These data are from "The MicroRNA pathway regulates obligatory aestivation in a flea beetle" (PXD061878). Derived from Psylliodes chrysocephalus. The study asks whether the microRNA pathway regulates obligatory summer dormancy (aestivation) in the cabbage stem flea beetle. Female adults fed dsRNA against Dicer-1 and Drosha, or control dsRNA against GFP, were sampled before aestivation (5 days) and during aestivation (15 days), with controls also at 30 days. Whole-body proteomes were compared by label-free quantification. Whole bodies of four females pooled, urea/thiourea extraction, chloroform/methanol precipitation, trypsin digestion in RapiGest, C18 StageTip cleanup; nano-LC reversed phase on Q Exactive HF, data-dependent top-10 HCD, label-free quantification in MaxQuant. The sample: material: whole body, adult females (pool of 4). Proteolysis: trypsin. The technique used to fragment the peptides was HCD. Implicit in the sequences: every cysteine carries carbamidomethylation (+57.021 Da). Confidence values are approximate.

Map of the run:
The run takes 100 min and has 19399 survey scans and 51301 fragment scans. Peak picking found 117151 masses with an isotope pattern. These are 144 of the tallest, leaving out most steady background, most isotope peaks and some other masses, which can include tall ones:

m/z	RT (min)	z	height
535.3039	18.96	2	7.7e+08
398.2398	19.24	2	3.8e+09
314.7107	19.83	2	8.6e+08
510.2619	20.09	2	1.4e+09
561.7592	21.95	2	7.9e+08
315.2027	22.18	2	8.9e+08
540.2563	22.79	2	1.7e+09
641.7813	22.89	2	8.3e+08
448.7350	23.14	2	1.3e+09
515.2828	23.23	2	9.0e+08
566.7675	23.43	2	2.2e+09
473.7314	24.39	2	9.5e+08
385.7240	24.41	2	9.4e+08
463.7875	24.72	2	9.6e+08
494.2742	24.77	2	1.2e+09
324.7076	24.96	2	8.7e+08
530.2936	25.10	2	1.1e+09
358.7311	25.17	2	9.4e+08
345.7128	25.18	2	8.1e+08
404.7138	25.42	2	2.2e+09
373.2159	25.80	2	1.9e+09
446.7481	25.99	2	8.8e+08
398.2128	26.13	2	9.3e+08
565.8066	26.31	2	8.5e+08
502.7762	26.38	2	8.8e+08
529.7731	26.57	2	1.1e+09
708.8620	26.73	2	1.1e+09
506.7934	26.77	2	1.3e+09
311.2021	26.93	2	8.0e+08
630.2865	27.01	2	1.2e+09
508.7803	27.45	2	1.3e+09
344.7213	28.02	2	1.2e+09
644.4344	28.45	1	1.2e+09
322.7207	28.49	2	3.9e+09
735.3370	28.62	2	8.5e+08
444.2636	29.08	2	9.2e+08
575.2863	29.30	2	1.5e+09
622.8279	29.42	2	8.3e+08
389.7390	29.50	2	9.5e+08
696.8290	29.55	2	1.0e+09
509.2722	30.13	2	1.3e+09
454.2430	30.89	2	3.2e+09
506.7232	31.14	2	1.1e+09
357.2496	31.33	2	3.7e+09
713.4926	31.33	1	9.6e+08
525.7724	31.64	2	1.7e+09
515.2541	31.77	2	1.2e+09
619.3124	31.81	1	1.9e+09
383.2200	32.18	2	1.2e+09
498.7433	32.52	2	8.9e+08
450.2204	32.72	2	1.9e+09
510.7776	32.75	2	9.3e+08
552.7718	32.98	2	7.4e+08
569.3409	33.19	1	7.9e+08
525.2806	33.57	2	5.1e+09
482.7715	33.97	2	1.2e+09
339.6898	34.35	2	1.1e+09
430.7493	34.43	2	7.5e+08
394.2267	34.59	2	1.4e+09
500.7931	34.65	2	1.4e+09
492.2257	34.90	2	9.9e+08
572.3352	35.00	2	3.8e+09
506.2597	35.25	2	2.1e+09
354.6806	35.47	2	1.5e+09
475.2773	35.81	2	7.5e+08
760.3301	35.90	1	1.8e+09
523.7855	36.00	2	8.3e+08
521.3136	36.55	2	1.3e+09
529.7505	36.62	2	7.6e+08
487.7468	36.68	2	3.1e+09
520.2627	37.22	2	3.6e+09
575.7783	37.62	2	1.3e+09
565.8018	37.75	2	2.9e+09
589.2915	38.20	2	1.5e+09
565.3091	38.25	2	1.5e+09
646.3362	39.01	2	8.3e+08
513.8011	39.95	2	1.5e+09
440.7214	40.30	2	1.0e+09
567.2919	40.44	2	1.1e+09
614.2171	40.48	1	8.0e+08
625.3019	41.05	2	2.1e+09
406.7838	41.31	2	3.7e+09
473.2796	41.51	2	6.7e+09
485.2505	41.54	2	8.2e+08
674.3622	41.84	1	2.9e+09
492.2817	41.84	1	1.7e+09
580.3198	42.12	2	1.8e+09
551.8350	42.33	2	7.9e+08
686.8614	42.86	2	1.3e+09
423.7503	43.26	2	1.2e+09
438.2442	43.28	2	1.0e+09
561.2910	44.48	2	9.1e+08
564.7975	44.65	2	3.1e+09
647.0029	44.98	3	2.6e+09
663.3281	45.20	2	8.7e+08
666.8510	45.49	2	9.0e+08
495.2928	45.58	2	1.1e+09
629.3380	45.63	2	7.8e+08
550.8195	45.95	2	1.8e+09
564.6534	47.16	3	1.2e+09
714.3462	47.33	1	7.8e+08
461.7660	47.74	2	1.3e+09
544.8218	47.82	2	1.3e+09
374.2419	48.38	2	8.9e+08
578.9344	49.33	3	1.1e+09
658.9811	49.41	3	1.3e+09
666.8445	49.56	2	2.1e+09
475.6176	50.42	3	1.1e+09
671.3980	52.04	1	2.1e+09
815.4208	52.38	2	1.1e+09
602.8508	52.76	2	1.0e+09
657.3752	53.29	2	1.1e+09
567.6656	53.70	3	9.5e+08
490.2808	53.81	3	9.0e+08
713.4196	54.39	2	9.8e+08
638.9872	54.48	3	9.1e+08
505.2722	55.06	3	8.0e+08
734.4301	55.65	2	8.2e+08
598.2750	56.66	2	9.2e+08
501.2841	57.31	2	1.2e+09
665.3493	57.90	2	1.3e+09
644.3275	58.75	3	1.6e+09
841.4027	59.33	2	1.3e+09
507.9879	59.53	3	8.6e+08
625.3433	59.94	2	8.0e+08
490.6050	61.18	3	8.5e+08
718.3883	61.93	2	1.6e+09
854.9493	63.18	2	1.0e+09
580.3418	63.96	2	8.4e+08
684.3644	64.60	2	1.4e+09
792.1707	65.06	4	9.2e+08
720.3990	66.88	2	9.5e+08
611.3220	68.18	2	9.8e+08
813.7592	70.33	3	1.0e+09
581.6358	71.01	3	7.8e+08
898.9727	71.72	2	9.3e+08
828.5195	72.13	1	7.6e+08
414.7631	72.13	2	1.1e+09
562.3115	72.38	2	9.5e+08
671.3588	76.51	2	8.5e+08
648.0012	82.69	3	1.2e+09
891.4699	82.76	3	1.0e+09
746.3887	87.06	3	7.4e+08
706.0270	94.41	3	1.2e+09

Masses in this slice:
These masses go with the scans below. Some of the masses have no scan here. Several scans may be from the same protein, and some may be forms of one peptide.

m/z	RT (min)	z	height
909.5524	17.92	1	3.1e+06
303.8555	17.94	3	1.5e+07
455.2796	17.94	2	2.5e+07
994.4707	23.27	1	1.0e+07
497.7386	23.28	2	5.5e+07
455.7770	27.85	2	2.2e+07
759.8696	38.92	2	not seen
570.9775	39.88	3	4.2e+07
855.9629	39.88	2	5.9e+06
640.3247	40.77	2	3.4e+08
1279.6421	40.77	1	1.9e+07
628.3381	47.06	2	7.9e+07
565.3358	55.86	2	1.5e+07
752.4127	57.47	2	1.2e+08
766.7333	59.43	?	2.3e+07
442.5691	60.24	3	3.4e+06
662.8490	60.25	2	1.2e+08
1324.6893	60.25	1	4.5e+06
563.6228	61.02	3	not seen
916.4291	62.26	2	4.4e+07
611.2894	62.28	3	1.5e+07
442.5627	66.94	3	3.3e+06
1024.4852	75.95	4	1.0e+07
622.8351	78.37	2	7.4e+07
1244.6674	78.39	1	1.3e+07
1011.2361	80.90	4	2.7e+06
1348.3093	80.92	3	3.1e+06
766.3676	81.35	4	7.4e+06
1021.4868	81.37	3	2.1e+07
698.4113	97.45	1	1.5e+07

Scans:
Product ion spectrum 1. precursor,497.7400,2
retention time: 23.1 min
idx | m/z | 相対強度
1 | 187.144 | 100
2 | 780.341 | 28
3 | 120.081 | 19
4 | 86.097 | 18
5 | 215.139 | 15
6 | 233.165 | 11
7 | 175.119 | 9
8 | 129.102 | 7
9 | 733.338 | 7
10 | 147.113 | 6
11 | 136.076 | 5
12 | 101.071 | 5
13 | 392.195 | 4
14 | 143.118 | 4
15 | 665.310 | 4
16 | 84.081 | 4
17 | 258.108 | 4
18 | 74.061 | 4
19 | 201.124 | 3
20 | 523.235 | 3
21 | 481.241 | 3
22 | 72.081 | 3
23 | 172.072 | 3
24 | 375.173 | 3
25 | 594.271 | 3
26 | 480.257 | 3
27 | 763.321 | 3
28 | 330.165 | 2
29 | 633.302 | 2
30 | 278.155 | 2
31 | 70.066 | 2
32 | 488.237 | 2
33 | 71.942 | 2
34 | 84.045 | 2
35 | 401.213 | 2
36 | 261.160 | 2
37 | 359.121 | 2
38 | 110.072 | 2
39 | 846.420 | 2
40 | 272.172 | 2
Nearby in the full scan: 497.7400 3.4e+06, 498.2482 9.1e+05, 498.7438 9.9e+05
Call: TIDAAMNMK
Estimated confidence: confident
Alternative assignments: none
Identified fragments: 74.061 = a1 | 84.081 = imm K-NH3 | 86.097 = imm L/I | 129.102 = y1-H2O | 147.113 = y1 | 187.144 = a2 | 215.139 = b2 | 258.108 = DAA internal | 278.155 = y2 | 330.165 = b3 | 375.173 = y3-NH3 | 392.195 = y3 | 523.235 = y4 | 594.271 = y5 | 665.310 = y6 | 780.341 = y7

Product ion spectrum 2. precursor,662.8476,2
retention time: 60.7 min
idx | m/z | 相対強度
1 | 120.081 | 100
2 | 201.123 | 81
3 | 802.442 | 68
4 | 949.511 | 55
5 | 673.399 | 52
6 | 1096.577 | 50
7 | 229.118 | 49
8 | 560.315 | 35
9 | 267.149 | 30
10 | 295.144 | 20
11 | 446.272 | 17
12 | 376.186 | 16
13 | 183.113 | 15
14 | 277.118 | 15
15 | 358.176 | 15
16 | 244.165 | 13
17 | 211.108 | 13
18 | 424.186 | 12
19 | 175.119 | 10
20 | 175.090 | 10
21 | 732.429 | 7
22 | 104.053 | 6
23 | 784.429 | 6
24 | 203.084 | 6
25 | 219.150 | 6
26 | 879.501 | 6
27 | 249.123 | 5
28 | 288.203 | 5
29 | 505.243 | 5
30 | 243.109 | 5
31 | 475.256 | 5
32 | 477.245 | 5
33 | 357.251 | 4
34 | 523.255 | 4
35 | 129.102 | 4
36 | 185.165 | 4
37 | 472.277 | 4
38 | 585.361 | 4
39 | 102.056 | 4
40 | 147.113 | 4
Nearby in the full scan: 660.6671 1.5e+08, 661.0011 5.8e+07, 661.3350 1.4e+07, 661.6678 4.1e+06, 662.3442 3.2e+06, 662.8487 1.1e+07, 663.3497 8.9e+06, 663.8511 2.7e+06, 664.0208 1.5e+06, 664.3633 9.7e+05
Call: EVFFELNGTLR
Estimated confidence: confident
Alternative assignments: none
Identified fragments: 102.056 = a1 | 120.081 = imm F | 175.119 = y1 | 201.123 = a2 | 211.108 = b2-H2O | 229.118 = b2 | 249.123 = FE-CO internal | 267.149 = FF-CO internal | 277.118 = FE internal | 288.203 = y2 | 295.144 = FF internal | 358.176 = b3-H2O | 376.186 = b3 | 424.186 = FFE internal | 446.272 = y4 | 475.256 = y8(2+) | 505.243 = b4-H2O | 523.255 = b4 | 560.315 = y5 | 673.399 = y6 | 784.429 = y7-H2O | 802.442 = y7 | 949.511 = y8 | 1096.577 = y9

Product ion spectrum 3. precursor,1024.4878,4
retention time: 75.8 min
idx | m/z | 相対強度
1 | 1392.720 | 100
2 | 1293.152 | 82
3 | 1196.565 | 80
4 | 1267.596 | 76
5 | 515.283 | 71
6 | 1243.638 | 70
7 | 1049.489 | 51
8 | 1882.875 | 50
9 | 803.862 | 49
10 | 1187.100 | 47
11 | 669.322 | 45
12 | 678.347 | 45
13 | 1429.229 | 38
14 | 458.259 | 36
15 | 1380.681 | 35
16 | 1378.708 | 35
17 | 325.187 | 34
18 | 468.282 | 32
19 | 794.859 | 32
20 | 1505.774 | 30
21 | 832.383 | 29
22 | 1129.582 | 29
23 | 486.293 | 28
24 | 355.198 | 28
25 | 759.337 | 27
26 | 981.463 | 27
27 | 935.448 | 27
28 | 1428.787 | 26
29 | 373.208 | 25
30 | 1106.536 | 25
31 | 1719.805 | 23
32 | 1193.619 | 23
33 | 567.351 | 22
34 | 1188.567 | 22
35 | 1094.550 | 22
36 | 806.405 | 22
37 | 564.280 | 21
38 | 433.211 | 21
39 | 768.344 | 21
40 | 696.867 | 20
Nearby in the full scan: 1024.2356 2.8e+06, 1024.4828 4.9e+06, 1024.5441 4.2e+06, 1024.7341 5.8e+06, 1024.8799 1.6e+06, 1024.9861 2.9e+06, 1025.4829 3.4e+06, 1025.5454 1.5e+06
Call: ETFPNATDRDVMSAALYPQVTNEYLAFNEQYGPVDK as its M+1 isotope
Estimated confidence: fairly confident
Alternative assignments: none
Identified fragments: 325.187 = PQV internal | 458.259 = y4 | 515.283 = y5 | 669.322 = PQVTNE internal | 678.347 = y6 | 759.337 = b14-H2O(2+) | 768.344 = b14(2+) | 794.859 = b15-H2O(2+) | 803.862 = b15(2+) | 806.405 = y7 | 935.448 = y8 | 981.463 = b18-H2O(2+) | 1049.489 = y9 | 1106.536 = y19(2+) | 1196.565 = y10 | 1267.596 = y11 | 1380.681 = y12 | 1719.805 = b16 | 1882.875 = b17

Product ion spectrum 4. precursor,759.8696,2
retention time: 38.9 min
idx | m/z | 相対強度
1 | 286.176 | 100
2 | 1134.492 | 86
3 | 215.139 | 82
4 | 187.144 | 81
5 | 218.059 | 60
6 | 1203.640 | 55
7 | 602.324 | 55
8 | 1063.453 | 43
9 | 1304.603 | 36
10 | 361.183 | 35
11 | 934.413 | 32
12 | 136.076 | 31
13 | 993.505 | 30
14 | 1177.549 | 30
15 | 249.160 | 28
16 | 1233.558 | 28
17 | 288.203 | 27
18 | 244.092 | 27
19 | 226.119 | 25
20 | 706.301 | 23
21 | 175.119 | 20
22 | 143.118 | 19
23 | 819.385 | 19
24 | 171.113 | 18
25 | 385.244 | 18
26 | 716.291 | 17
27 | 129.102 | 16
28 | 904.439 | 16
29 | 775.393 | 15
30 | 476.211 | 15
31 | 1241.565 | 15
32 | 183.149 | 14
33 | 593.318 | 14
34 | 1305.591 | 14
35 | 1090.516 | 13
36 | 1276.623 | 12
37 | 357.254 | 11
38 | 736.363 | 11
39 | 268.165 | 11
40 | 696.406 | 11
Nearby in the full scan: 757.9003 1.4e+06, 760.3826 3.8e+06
Call: TLAVAEDLTEN(deam)GER
Estimated confidence: confident
Alternative assignments: none
Identified fragments: 143.118 = AV-CO internal | 171.113 = AV internal | 175.119 = y1 | 187.144 = a2 | 215.139 = b2 | 268.165 = b3-H2O | 286.176 = b3 | 361.183 = y3 | 385.244 = b4 | 476.211 = y4 | 706.301 = y6 | 819.385 = y7 | 934.413 = y8 | 1063.453 = y9 | 1134.492 = y10 | 1233.558 = y11 | 1304.603 = y12

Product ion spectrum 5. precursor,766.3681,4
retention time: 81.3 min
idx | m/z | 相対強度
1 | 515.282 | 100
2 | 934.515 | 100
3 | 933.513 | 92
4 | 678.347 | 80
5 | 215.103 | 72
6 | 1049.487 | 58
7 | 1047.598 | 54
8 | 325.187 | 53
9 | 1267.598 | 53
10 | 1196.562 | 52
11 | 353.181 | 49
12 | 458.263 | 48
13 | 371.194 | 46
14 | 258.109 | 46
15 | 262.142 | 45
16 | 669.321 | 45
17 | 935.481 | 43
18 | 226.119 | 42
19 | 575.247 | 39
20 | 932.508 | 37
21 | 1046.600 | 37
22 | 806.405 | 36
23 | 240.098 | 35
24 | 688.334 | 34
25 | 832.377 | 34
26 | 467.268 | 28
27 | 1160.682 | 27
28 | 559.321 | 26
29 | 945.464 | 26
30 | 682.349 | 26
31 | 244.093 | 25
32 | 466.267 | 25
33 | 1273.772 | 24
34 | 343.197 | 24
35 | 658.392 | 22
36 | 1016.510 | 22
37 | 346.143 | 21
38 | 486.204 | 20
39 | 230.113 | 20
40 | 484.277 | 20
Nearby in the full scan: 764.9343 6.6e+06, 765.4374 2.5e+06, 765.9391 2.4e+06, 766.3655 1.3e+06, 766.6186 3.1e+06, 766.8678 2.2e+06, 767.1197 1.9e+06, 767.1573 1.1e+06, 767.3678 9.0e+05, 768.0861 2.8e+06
Call: DVMSAALYPQVTNEYLAFNEQYGPVDK
Estimated confidence: fairly confident
Alternative assignments: none
Identified fragments: 215.103 = b2 | 226.119 = PQ internal | 230.113 = SAA internal | 240.098 = EQ-H2O internal | 244.093 = NE internal | 258.109 = EQ internal | 262.142 = y2 | 325.187 = PQV internal | 343.197 = y3-H2O | 346.143 = b3 | 458.263 = y4 | 486.204 = b5-H2O | 515.282 = y5 | 575.247 = b6 | 669.321 = PQVTNE internal | 678.347 = y6 | 688.334 = b7 | 806.405 = y7 | 1049.487 = y9 | 1196.562 = y10 | 1267.598 = y11

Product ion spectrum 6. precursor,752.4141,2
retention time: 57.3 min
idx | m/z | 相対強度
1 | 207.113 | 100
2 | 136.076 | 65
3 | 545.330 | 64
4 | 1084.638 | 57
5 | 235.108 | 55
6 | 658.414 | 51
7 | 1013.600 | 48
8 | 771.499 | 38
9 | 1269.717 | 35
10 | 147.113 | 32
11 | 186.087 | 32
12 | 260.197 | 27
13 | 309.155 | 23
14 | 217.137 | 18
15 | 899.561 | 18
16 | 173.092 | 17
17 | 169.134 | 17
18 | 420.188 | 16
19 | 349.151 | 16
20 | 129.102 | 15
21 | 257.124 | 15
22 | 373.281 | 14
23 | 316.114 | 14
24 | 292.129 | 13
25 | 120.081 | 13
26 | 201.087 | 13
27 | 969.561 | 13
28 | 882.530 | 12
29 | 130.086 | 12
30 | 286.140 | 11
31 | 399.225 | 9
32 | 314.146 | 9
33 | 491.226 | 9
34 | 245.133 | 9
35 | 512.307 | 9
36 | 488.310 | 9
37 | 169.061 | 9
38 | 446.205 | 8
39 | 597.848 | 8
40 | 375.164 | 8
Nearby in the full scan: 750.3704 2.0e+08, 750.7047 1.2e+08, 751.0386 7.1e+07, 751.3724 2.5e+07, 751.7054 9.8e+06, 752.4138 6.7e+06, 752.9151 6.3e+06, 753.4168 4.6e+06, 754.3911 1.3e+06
Call: AYGQANQLLGDIIK
Estimated confidence: confident
Alternative assignments: none
Identified fragments: 129.102 = y1-H2O | 130.086 = y1-NH3 | 136.076 = imm Y | 147.113 = y1 | 186.087 = GQ internal | 207.113 = a2 | 235.108 = b2 | 257.124 = GQA internal | 260.197 = y2 | 286.140 = LGD internal | 292.129 = b3 | 314.146 = QAN internal | 349.151 = YGQ internal | 373.281 = y3 | 399.225 = LLGD internal | 420.188 = b4 | 488.310 = y4 | 491.226 = b5 | 545.330 = y5 | 597.848 = y11-H2O(2+) | 658.414 = y6 | 771.499 = y7 | 882.530 = y8-NH3 | 899.561 = y8 | 1013.600 = y9 | 1084.638 = y10 | 1269.717 = y12

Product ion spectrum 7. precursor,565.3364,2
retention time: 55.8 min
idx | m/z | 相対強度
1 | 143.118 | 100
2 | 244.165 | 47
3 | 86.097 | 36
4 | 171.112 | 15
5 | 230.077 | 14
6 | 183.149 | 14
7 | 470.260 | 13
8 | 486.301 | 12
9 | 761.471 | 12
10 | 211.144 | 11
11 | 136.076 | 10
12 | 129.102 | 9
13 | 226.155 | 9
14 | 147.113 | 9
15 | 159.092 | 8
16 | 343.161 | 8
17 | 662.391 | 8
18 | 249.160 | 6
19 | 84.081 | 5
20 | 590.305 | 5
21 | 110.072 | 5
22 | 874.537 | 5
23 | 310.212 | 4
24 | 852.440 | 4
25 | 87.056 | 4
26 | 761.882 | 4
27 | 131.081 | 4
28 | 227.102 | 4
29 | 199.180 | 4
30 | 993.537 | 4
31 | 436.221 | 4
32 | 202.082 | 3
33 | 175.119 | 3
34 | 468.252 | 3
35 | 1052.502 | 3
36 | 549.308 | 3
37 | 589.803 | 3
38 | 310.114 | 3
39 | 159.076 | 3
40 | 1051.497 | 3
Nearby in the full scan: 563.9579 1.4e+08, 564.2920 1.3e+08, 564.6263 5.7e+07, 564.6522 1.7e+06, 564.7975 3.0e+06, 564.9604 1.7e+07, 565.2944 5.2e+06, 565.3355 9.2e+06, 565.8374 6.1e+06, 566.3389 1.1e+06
Call: GTPLVILSAMK
Estimated confidence: confident
Alternative assignments: none
Identified fragments: 84.081 = imm K-NH3 | 86.097 = imm L/I | 129.102 = y1-H2O | 131.081 = a2 | 147.113 = y1 | 159.076 = b2 | 310.212 = PLV internal | 436.221 = y4 | 486.301 = y9(2+) | 549.308 = y5 | 662.391 = y6 | 874.537 = y8

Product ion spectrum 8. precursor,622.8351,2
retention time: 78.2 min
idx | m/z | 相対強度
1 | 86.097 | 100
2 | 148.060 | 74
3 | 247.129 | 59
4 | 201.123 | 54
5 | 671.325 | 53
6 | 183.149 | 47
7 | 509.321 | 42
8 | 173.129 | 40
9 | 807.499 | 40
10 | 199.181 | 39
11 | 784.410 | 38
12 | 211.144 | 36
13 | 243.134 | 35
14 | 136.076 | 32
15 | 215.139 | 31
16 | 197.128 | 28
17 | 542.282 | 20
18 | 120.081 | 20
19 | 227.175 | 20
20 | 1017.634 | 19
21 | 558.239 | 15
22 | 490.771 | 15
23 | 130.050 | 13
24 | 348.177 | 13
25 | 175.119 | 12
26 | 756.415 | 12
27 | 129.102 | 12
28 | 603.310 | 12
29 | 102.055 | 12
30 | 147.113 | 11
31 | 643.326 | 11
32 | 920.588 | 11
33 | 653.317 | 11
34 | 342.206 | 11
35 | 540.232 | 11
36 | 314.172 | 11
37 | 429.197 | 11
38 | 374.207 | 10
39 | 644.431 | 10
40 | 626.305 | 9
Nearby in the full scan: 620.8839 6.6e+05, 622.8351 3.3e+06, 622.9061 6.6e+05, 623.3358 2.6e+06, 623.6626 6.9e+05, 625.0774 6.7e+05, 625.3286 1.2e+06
Call: LEAEDLIITVE
Estimated confidence: confident
Alternative assignments: none
Identified fragments: 86.097 = imm L/I | 102.055 = imm E | 130.050 = y1-H2O | 148.060 = y1 | 173.129 = TV-CO internal | 199.181 = LI-CO internal | 201.123 = TV internal | 215.139 = a2 | 227.175 = LI internal | 243.134 = b2 | 247.129 = y2 | 314.172 = b3 | 348.177 = y3 | 429.197 = AEDL internal | 540.232 = b5-H2O | 558.239 = b5 | 643.326 = a6 | 653.317 = b6-H2O | 671.325 = b6 | 756.415 = a7 | 784.410 = b7

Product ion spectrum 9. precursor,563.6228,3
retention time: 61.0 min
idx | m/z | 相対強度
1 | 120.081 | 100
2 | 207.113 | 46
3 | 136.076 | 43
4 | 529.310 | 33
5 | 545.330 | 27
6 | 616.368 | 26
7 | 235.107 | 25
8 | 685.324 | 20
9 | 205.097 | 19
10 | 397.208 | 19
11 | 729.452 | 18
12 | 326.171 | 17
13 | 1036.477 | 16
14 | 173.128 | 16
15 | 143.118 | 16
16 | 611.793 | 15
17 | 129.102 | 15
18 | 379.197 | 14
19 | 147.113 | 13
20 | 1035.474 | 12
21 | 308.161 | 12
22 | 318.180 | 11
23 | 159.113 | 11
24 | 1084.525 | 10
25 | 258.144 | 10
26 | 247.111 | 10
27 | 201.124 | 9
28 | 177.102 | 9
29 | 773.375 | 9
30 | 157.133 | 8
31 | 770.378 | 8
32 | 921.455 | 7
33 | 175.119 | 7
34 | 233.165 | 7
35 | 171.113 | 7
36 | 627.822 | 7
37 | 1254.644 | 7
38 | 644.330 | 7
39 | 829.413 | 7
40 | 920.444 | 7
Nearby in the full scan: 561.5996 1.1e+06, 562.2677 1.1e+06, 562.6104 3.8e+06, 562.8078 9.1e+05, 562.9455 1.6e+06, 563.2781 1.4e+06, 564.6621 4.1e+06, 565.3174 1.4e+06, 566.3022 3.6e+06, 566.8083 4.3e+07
Call: AYSLGLGDFFEDVKK
Estimated confidence: leaning
Alternative assignments: none
Identified fragments: 120.081 = imm F | 129.102 = y1-H2O | 136.076 = imm Y | 147.113 = y1 | 207.113 = a2 | 235.107 = b2 | 258.144 = SLG internal | 627.822 = y11(2+) | 1084.525 = y9 | 1254.644 = y11

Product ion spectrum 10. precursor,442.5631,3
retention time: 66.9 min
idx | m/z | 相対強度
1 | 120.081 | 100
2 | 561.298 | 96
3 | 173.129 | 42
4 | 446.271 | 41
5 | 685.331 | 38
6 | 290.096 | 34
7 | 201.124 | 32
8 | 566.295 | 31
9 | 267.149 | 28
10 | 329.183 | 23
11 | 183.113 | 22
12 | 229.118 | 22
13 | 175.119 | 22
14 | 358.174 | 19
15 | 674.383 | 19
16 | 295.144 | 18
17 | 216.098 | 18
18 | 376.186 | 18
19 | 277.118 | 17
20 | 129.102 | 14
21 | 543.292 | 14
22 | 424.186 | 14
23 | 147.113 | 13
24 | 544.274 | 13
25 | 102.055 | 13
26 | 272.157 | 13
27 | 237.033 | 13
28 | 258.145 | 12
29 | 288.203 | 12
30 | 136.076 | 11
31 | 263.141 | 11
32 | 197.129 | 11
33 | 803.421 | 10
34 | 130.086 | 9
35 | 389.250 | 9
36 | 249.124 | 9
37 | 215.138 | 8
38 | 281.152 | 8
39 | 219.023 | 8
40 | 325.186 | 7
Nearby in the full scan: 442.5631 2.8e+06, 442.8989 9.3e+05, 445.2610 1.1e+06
Relative to scan 2, this peptide measures about 0.99 Da heavier. Recurring here: scan 2's b2, b3, y1, y2 and y4. Shifted by that mass: that scan's y5 to 561.298, y6 to 674.383, y7 to 803.421.
Call: EVFFELN(deam)GTLR
Estimated confidence: confident
Alternative assignments: none
Identified fragments: 102.055 = a1 | 120.081 = imm F | 175.119 = y1 | 197.129 = TL-H2O internal | 201.124 = a2 | 215.138 = TL internal | 229.118 = b2 | 249.124 = FE-CO internal | 267.149 = FF-CO internal | 277.118 = FE internal | 281.152 = y5(2+) | 288.203 = y2 | 295.144 = FF internal | 329.183 = y6-NH3(2+) | 358.174 = b3-H2O | 376.186 = b3 | 389.250 = y3 | 424.186 = FFE internal | 446.271 = y4 | 543.292 = y5-H2O | 544.274 = y5-NH3 | 561.298 = y5 | 674.383 = y6 | 803.421 = y7

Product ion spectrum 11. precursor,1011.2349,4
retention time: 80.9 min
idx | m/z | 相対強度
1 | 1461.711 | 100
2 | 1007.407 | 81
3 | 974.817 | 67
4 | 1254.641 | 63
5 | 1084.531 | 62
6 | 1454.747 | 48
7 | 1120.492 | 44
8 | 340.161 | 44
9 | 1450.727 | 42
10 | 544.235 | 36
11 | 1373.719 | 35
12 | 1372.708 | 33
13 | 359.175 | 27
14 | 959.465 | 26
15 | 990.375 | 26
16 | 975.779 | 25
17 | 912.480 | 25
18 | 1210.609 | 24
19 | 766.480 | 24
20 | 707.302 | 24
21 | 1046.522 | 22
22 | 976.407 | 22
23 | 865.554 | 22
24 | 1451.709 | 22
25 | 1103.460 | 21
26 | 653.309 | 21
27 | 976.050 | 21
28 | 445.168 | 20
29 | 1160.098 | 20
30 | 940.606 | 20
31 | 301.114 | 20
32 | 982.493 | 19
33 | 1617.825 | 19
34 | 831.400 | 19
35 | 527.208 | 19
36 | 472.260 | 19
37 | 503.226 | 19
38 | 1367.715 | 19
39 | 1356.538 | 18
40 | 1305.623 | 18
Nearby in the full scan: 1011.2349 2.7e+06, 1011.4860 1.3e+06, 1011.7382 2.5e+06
Call: SGNADVYGNEIPGGQYTNLQFQAYSLGLGDFFEDVKK
Estimated confidence: fairly confident
Alternative assignments: none
Identified fragments: 301.114 = NAD internal | 340.161 = PGGQ internal | 445.168 = b5 | 503.226 = PGGQY internal | 527.208 = b6-NH3 | 544.235 = b6 | 707.302 = b7 | 912.480 = y7 | 974.817 = y26(3+) | 982.493 = y17(2+) | 990.375 = b10-NH3 | 1007.407 = b10 | 1046.522 = y18(2+) | 1084.531 = y9 | 1103.460 = b11-NH3 | 1120.492 = b11 | 1160.098 = y20(2+) | 1210.609 = y21(2+) | 1254.641 = y11 | 1367.715 = y12 | 1454.747 = y13 | 1461.711 = y26(2+) | 1617.825 = y14

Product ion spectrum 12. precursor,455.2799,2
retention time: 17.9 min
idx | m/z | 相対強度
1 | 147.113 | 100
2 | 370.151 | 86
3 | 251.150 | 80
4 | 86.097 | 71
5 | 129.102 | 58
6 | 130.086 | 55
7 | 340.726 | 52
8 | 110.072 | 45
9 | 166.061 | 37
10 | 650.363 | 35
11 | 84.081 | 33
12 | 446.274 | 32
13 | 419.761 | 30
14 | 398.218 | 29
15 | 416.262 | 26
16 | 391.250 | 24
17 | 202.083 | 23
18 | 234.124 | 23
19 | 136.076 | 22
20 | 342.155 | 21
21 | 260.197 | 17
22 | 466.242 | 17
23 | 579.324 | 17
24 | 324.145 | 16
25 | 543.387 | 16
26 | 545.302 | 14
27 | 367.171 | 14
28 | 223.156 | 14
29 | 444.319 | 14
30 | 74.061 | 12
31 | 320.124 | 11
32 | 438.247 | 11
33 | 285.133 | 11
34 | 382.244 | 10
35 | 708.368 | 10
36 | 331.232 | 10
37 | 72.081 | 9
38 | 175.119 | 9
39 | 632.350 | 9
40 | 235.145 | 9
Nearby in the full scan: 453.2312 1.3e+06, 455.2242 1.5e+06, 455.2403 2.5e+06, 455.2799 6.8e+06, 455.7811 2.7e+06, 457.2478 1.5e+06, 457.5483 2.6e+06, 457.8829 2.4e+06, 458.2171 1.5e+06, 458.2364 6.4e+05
Call: AGTHVLAIK
Estimated confidence: confident
Alternative assignments: none
Identified fragments: 72.081 = imm V | 74.061 = imm T | 84.081 = imm K-NH3 | 86.097 = imm L/I | 110.072 = imm H | 129.102 = y1-H2O | 130.086 = y1-NH3 | 147.113 = y1 | 260.197 = y2 | 331.232 = y3 | 340.726 = y6(2+) | 367.171 = b4 | 382.244 = y7-H2O(2+) | 391.250 = y7(2+) | 419.761 = y8(2+) | 438.247 = a5 | 444.319 = y4 | 446.274 = parent-H2O(2+) | 466.242 = b5 | 543.387 = y5 | 579.324 = b6 | 632.350 = b7-H2O | 650.363 = b7

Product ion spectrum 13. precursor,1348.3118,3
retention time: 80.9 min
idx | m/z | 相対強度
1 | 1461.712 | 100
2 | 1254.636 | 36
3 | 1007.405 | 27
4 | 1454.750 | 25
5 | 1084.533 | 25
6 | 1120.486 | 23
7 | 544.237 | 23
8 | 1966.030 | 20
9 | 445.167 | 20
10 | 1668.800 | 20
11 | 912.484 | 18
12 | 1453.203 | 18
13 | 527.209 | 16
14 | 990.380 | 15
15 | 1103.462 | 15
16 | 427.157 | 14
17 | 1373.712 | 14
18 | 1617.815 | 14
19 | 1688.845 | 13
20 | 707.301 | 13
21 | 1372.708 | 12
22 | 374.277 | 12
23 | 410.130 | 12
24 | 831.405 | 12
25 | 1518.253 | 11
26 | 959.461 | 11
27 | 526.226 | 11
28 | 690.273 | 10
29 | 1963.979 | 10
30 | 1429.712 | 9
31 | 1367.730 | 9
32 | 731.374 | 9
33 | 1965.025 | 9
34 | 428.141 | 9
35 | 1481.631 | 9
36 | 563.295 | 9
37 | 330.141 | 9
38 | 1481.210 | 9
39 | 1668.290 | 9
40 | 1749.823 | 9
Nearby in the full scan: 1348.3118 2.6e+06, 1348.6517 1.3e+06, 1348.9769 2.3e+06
Call: SGNADVYGNEIPGGQYTNLQFQAYSLGLGDFFEDVKK as its M+1 isotope
Estimated confidence: fairly confident
Alternative assignments: none
Identified fragments: 330.141 = b4 | 374.277 = y3 | 427.157 = b5-H2O | 428.141 = b5-NH3 | 445.167 = b5 | 526.226 = b6-H2O | 527.209 = b6-NH3 | 544.237 = b6 | 690.273 = b7-NH3 | 707.301 = b7 | 912.484 = y7 | 990.380 = b10-NH3 | 1007.405 = b10 | 1084.533 = y9 | 1103.462 = b11-NH3 | 1120.486 = b11 | 1254.636 = y11 | 1367.730 = y12 | 1453.203 = y26-NH3(2+) | 1454.750 = y13 | 1461.712 = y26(2+) | 1518.253 = y27(2+) | 1617.815 = y14 | 1668.290 = y30(2+) | 1668.800 = y30(2+)+i | 1688.845 = y15 | 1749.823 = y31(2+) | 1963.979 = y17

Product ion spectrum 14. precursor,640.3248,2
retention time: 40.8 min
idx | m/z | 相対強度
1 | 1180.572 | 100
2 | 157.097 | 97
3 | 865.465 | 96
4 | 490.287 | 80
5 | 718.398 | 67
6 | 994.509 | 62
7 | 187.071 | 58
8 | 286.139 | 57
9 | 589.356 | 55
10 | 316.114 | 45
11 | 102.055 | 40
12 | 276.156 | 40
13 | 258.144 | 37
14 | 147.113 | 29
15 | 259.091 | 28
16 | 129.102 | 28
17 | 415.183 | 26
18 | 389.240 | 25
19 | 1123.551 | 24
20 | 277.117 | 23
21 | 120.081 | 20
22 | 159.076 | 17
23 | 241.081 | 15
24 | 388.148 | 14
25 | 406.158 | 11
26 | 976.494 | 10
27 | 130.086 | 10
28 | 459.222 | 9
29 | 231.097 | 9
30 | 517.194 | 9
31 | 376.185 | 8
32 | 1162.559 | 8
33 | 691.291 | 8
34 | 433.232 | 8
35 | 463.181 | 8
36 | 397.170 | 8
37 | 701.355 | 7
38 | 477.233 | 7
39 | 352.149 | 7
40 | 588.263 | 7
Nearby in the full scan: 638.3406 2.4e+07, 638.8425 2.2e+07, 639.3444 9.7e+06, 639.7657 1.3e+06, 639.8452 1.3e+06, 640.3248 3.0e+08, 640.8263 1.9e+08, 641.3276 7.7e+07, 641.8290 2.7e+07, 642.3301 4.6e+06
Call: VGEEFEVTIEK
Estimated confidence: confident
Alternative assignments: none
Identified fragments: 102.055 = imm E | 120.081 = imm F | 129.102 = a2 | 130.086 = y1-NH3 | 147.113 = y1 | 157.097 = b2 | 159.076 = GE-CO internal | 187.071 = GE internal | 231.097 = EE-CO internal | 241.081 = EE-H2O internal | 258.144 = a3 | 259.091 = EE internal | 276.156 = y2 | 277.117 = EF internal | 286.139 = b3 | 316.114 = GEE internal | 376.185 = FEV internal | 388.148 = EEF-H2O internal | 389.240 = y3 | 397.170 = b4-H2O | 406.158 = EEF internal | 415.183 = b4 | 433.232 = y7(2+) | 463.181 = GEEF internal | 477.233 = FEVT internal | 490.287 = y4 | 589.356 = y5 | 691.291 = b6 | 718.398 = y6 | 865.465 = y7 | 976.494 = y8-H2O | 994.509 = y8 | 1123.551 = y9 | 1162.559 = y10-H2O | 1180.572 = y10

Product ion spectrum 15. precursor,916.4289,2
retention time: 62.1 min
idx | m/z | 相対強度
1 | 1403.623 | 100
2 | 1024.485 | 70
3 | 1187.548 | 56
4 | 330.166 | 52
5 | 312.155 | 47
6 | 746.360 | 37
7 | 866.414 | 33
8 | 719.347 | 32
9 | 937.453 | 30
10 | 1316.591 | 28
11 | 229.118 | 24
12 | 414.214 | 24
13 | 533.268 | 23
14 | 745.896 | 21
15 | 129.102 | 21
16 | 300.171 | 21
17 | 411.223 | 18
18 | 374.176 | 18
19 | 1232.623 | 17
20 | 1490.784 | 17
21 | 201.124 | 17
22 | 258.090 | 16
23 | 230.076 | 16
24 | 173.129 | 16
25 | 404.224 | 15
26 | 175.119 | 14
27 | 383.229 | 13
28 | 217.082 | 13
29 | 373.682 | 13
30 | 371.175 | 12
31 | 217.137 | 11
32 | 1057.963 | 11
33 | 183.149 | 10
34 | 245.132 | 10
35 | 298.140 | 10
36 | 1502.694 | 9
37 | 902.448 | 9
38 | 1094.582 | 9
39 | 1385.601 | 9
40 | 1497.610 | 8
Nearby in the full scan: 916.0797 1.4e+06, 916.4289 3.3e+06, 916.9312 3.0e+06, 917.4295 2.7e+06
Call: LDTVSEYSAFWEQTR
Estimated confidence: confident
Alternative assignments: none
Identified fragments: 175.119 = y1 | 201.124 = a2 | 217.082 = DT internal | 229.118 = b2 | 312.155 = b3-H2O | 330.166 = b3 | 404.224 = y3 | 411.223 = b4-H2O | 533.268 = y4 | 719.347 = y5 | 866.414 = y6 | 937.453 = y7 | 1024.485 = y8 | 1187.548 = y9 | 1316.591 = y10 | 1385.601 = y11-H2O | 1403.623 = y11 | 1502.694 = y12

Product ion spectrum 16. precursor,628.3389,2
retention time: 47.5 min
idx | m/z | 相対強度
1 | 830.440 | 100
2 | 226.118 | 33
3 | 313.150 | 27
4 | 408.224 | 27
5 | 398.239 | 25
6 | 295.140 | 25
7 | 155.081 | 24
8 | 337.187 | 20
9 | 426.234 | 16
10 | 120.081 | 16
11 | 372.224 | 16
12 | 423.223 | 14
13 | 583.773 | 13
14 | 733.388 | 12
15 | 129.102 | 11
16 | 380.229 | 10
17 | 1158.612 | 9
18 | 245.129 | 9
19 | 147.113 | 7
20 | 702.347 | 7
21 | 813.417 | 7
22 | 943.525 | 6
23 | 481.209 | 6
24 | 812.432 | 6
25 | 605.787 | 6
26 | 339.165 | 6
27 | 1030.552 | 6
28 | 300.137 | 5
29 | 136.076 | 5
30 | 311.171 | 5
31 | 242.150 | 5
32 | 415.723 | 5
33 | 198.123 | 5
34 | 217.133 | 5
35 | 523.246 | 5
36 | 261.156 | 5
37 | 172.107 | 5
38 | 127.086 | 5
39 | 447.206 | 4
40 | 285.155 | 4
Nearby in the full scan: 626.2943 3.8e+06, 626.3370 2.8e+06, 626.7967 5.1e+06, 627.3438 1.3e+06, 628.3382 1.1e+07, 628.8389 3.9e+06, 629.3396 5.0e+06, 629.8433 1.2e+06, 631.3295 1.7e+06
Call: PGASLPPLDFNK
Estimated confidence: confident
Alternative assignments: none
Identified fragments: 120.081 = imm F | 127.086 = a2 | 129.102 = y1-H2O | 147.113 = y1 | 155.081 = b2 | 198.123 = a3 | 226.118 = b3 | 261.156 = y2 | 285.155 = a4 | 295.140 = b4-H2O | 313.150 = b4 | 398.239 = a5 | 408.224 = y3 | 415.723 = y7(2+) | 423.223 = PPLD internal | 426.234 = b5 | 523.246 = y4 | 733.388 = y6 | 812.432 = y7-H2O | 813.417 = y7-NH3 | 830.440 = y7 | 943.525 = y8 | 1030.552 = y9 | 1158.612 = y11

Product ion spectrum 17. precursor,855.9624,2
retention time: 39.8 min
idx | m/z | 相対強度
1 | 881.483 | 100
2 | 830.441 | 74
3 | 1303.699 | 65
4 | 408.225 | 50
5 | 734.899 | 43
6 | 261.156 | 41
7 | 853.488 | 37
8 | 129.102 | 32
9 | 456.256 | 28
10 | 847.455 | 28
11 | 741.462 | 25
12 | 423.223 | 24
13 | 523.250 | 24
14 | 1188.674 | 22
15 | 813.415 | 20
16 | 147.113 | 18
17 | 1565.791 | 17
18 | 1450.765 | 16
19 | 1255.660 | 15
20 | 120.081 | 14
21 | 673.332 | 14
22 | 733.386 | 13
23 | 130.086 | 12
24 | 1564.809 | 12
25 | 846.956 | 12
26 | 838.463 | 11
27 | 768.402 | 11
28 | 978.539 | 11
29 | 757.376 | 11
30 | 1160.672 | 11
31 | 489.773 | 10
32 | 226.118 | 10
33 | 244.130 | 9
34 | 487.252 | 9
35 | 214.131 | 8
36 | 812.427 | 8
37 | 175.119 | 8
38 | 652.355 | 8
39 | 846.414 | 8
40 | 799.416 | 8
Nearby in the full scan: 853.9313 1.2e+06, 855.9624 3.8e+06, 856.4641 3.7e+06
Relative to scan 16, this peptide measures about 455.25 Da heavier. The peaks in common include that scan's y1, y2, y3, y4, y6 and y7. Shifted by that mass: scan 16's b4 to 768.402 (b8 here), b5 to 881.483 (b9 here).
Call: IEGRPGASLPPLDFNK
Estimated confidence: confident
Alternative assignments: none
Identified fragments: 120.081 = imm F | 129.102 = y1-H2O | 130.086 = y1-NH3 | 147.113 = y1 | 214.131 = GR internal | 226.118 = PGA internal | 244.130 = y2-NH3 | 261.156 = y2 | 408.225 = y3 | 423.223 = PPLD internal | 456.256 = b4 | 489.773 = b10(2+) | 523.250 = y4 | 652.355 = b13(2+) | 733.386 = y6 | 734.899 = y14(2+) | 768.402 = b8 | 799.416 = y15(2+) | 812.427 = y7-H2O | 813.415 = y7-NH3 | 830.441 = y7 | 846.956 = parent-H2O(2+) | 847.455 = parent-NH3(2+) | 853.488 = a9 | 881.483 = b9 | 978.539 = b10 | 1160.672 = a12 | 1188.674 = b12 | 1255.660 = y12 | 1303.699 = b13 | 1450.765 = b14 | 1564.809 = b15

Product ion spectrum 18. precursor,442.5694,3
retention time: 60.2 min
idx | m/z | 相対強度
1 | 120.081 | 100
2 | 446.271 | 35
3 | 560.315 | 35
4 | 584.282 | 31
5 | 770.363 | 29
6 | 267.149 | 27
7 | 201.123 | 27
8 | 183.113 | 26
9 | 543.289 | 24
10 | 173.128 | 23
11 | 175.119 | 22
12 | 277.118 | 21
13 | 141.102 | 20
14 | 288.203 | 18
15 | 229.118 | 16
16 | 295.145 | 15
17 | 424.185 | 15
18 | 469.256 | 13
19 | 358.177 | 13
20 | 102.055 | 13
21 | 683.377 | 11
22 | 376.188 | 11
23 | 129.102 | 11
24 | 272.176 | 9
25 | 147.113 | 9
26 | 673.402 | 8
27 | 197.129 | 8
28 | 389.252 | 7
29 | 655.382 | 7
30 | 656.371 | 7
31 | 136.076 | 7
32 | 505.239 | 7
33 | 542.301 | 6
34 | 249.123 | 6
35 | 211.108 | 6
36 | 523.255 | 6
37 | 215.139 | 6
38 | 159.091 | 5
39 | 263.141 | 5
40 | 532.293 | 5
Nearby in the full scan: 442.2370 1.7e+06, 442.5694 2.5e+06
Call: EVFFELNGTLR as its M+1 isotope
Estimated confidence: confident
Alternative assignments: none
Identified fragments: 102.055 = a1 | 120.081 = imm F | 175.119 = y1 | 197.129 = TL-H2O internal | 201.123 = a2 | 211.108 = b2-H2O | 215.139 = TL internal | 229.118 = b2 | 249.123 = FE-CO internal | 267.149 = FF-CO internal | 277.118 = FE internal | 288.203 = y2 | 295.145 = FF internal | 358.177 = b3-H2O | 376.188 = b3 | 389.252 = y3 | 424.185 = FFE internal | 446.271 = y4 | 505.239 = b4-H2O | 523.255 = b4 | 542.301 = y5-H2O | 543.289 = y5-NH3 | 560.315 = y5 | 655.382 = y6-H2O | 656.371 = y6-NH3 | 673.402 = y6

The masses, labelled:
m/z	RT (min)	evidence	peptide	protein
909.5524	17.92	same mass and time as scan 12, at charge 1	AGTHVLAIK	Pyruvate carboxylase (A0A9P0CYZ9)
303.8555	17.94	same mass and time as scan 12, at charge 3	AGTHVLAIK	Pyruvate carboxylase (A0A9P0CYZ9)
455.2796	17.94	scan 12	AGTHVLAIK	Pyruvate carboxylase (A0A9P0CYZ9)
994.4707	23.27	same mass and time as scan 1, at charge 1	TIDAAMNMK	Pyruvate carboxylase (A0A9P0CYZ9)
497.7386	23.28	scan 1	TIDAAMNMK	Pyruvate carboxylase (A0A9P0CYZ9)
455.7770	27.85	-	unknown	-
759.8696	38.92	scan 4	TLAVAEDLTEN(deam)GER	Pyruvate carboxylase (A0A9P0CYZ9)
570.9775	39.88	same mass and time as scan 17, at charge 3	IEGRPGASLPPLDFNK	Pyruvate carboxylase (A0A9P0CYZ9)
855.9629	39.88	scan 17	IEGRPGASLPPLDFNK	Pyruvate carboxylase (A0A9P0CYZ9)
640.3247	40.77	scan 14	VGEEFEVTIEK	Pyruvate carboxylase (A0A9P0CYZ9)
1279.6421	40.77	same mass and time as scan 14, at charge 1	VGEEFEVTIEK	Pyruvate carboxylase (A0A9P0CYZ9)
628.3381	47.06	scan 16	PGASLPPLDFNK	Pyruvate carboxylase (A0A9P0CYZ9)
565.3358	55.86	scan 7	GTPLVILSAMK	Pyruvate carboxylase (A0A9P0CYZ9)
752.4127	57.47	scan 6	AYGQANQLLGDIIK	Pyruvate carboxylase (A0A9P0CYZ9)
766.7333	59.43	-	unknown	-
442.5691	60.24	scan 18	EVFFELNGTLR as its M+1 isotope	Pyruvate carboxylase (A0A9P0CYZ9)
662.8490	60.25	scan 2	EVFFELNGTLR	Pyruvate carboxylase (A0A9P0CYZ9)
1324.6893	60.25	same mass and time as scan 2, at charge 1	EVFFELNGTLR	Pyruvate carboxylase (A0A9P0CYZ9)
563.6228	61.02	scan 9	AYSLGLGDFFEDVKK (uncertain)	Pyruvate carboxylase (A0A9P0CYZ9), if the peptide is right
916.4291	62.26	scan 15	LDTVSEYSAFWEQTR	Pyruvate carboxylase (A0A9P0CYZ9)
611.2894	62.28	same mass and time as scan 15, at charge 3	LDTVSEYSAFWEQTR	Pyruvate carboxylase (A0A9P0CYZ9)
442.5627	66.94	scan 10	EVFFELN(deam)GTLR	Pyruvate carboxylase (A0A9P0CYZ9)
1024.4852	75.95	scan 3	ETFPNATDRDVMSAALYPQVTNEYLAFNEQYGPVDK as its M+1 isotope	Pyruvate carboxylase (A0A9P0CYZ9)
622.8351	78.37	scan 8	LEAEDLIITVE	Pyruvate carboxylase (A0A9P0CYZ9)
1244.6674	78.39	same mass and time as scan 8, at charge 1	LEAEDLIITVE	Pyruvate carboxylase (A0A9P0CYZ9)
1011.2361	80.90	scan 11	SGNADVYGNEIPGGQYTNLQFQAYSLGLGDFFEDVKK	Pyruvate carboxylase (A0A9P0CYZ9)
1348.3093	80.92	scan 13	SGNADVYGNEIPGGQYTNLQFQAYSLGLGDFFEDVKK as its M+1 isotope	Pyruvate carboxylase (A0A9P0CYZ9)
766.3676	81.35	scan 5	DVMSAALYPQVTNEYLAFNEQYGPVDK	Pyruvate carboxylase (A0A9P0CYZ9)
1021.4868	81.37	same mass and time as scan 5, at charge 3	DVMSAALYPQVTNEYLAFNEQYGPVDK	Pyruvate carboxylase (A0A9P0CYZ9)
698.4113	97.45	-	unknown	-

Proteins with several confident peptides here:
- Scans 1, 2, 3, 4, 5, 6, 7, 8, 10, 11, 12, 13, 14, 15, 16, 17 and 18: 14 peptides of Pyruvate carboxylase (PSYICH_LOCUS11609, A0A9P0CYZ9). These scans cover residues 739-747, 834-848, 862-912, 980-995, 1002-1037, 1049-1059, 1067-1091, 1140-1150 and 1165-1184 of its 1184 residues. Scan 9 may belong here too.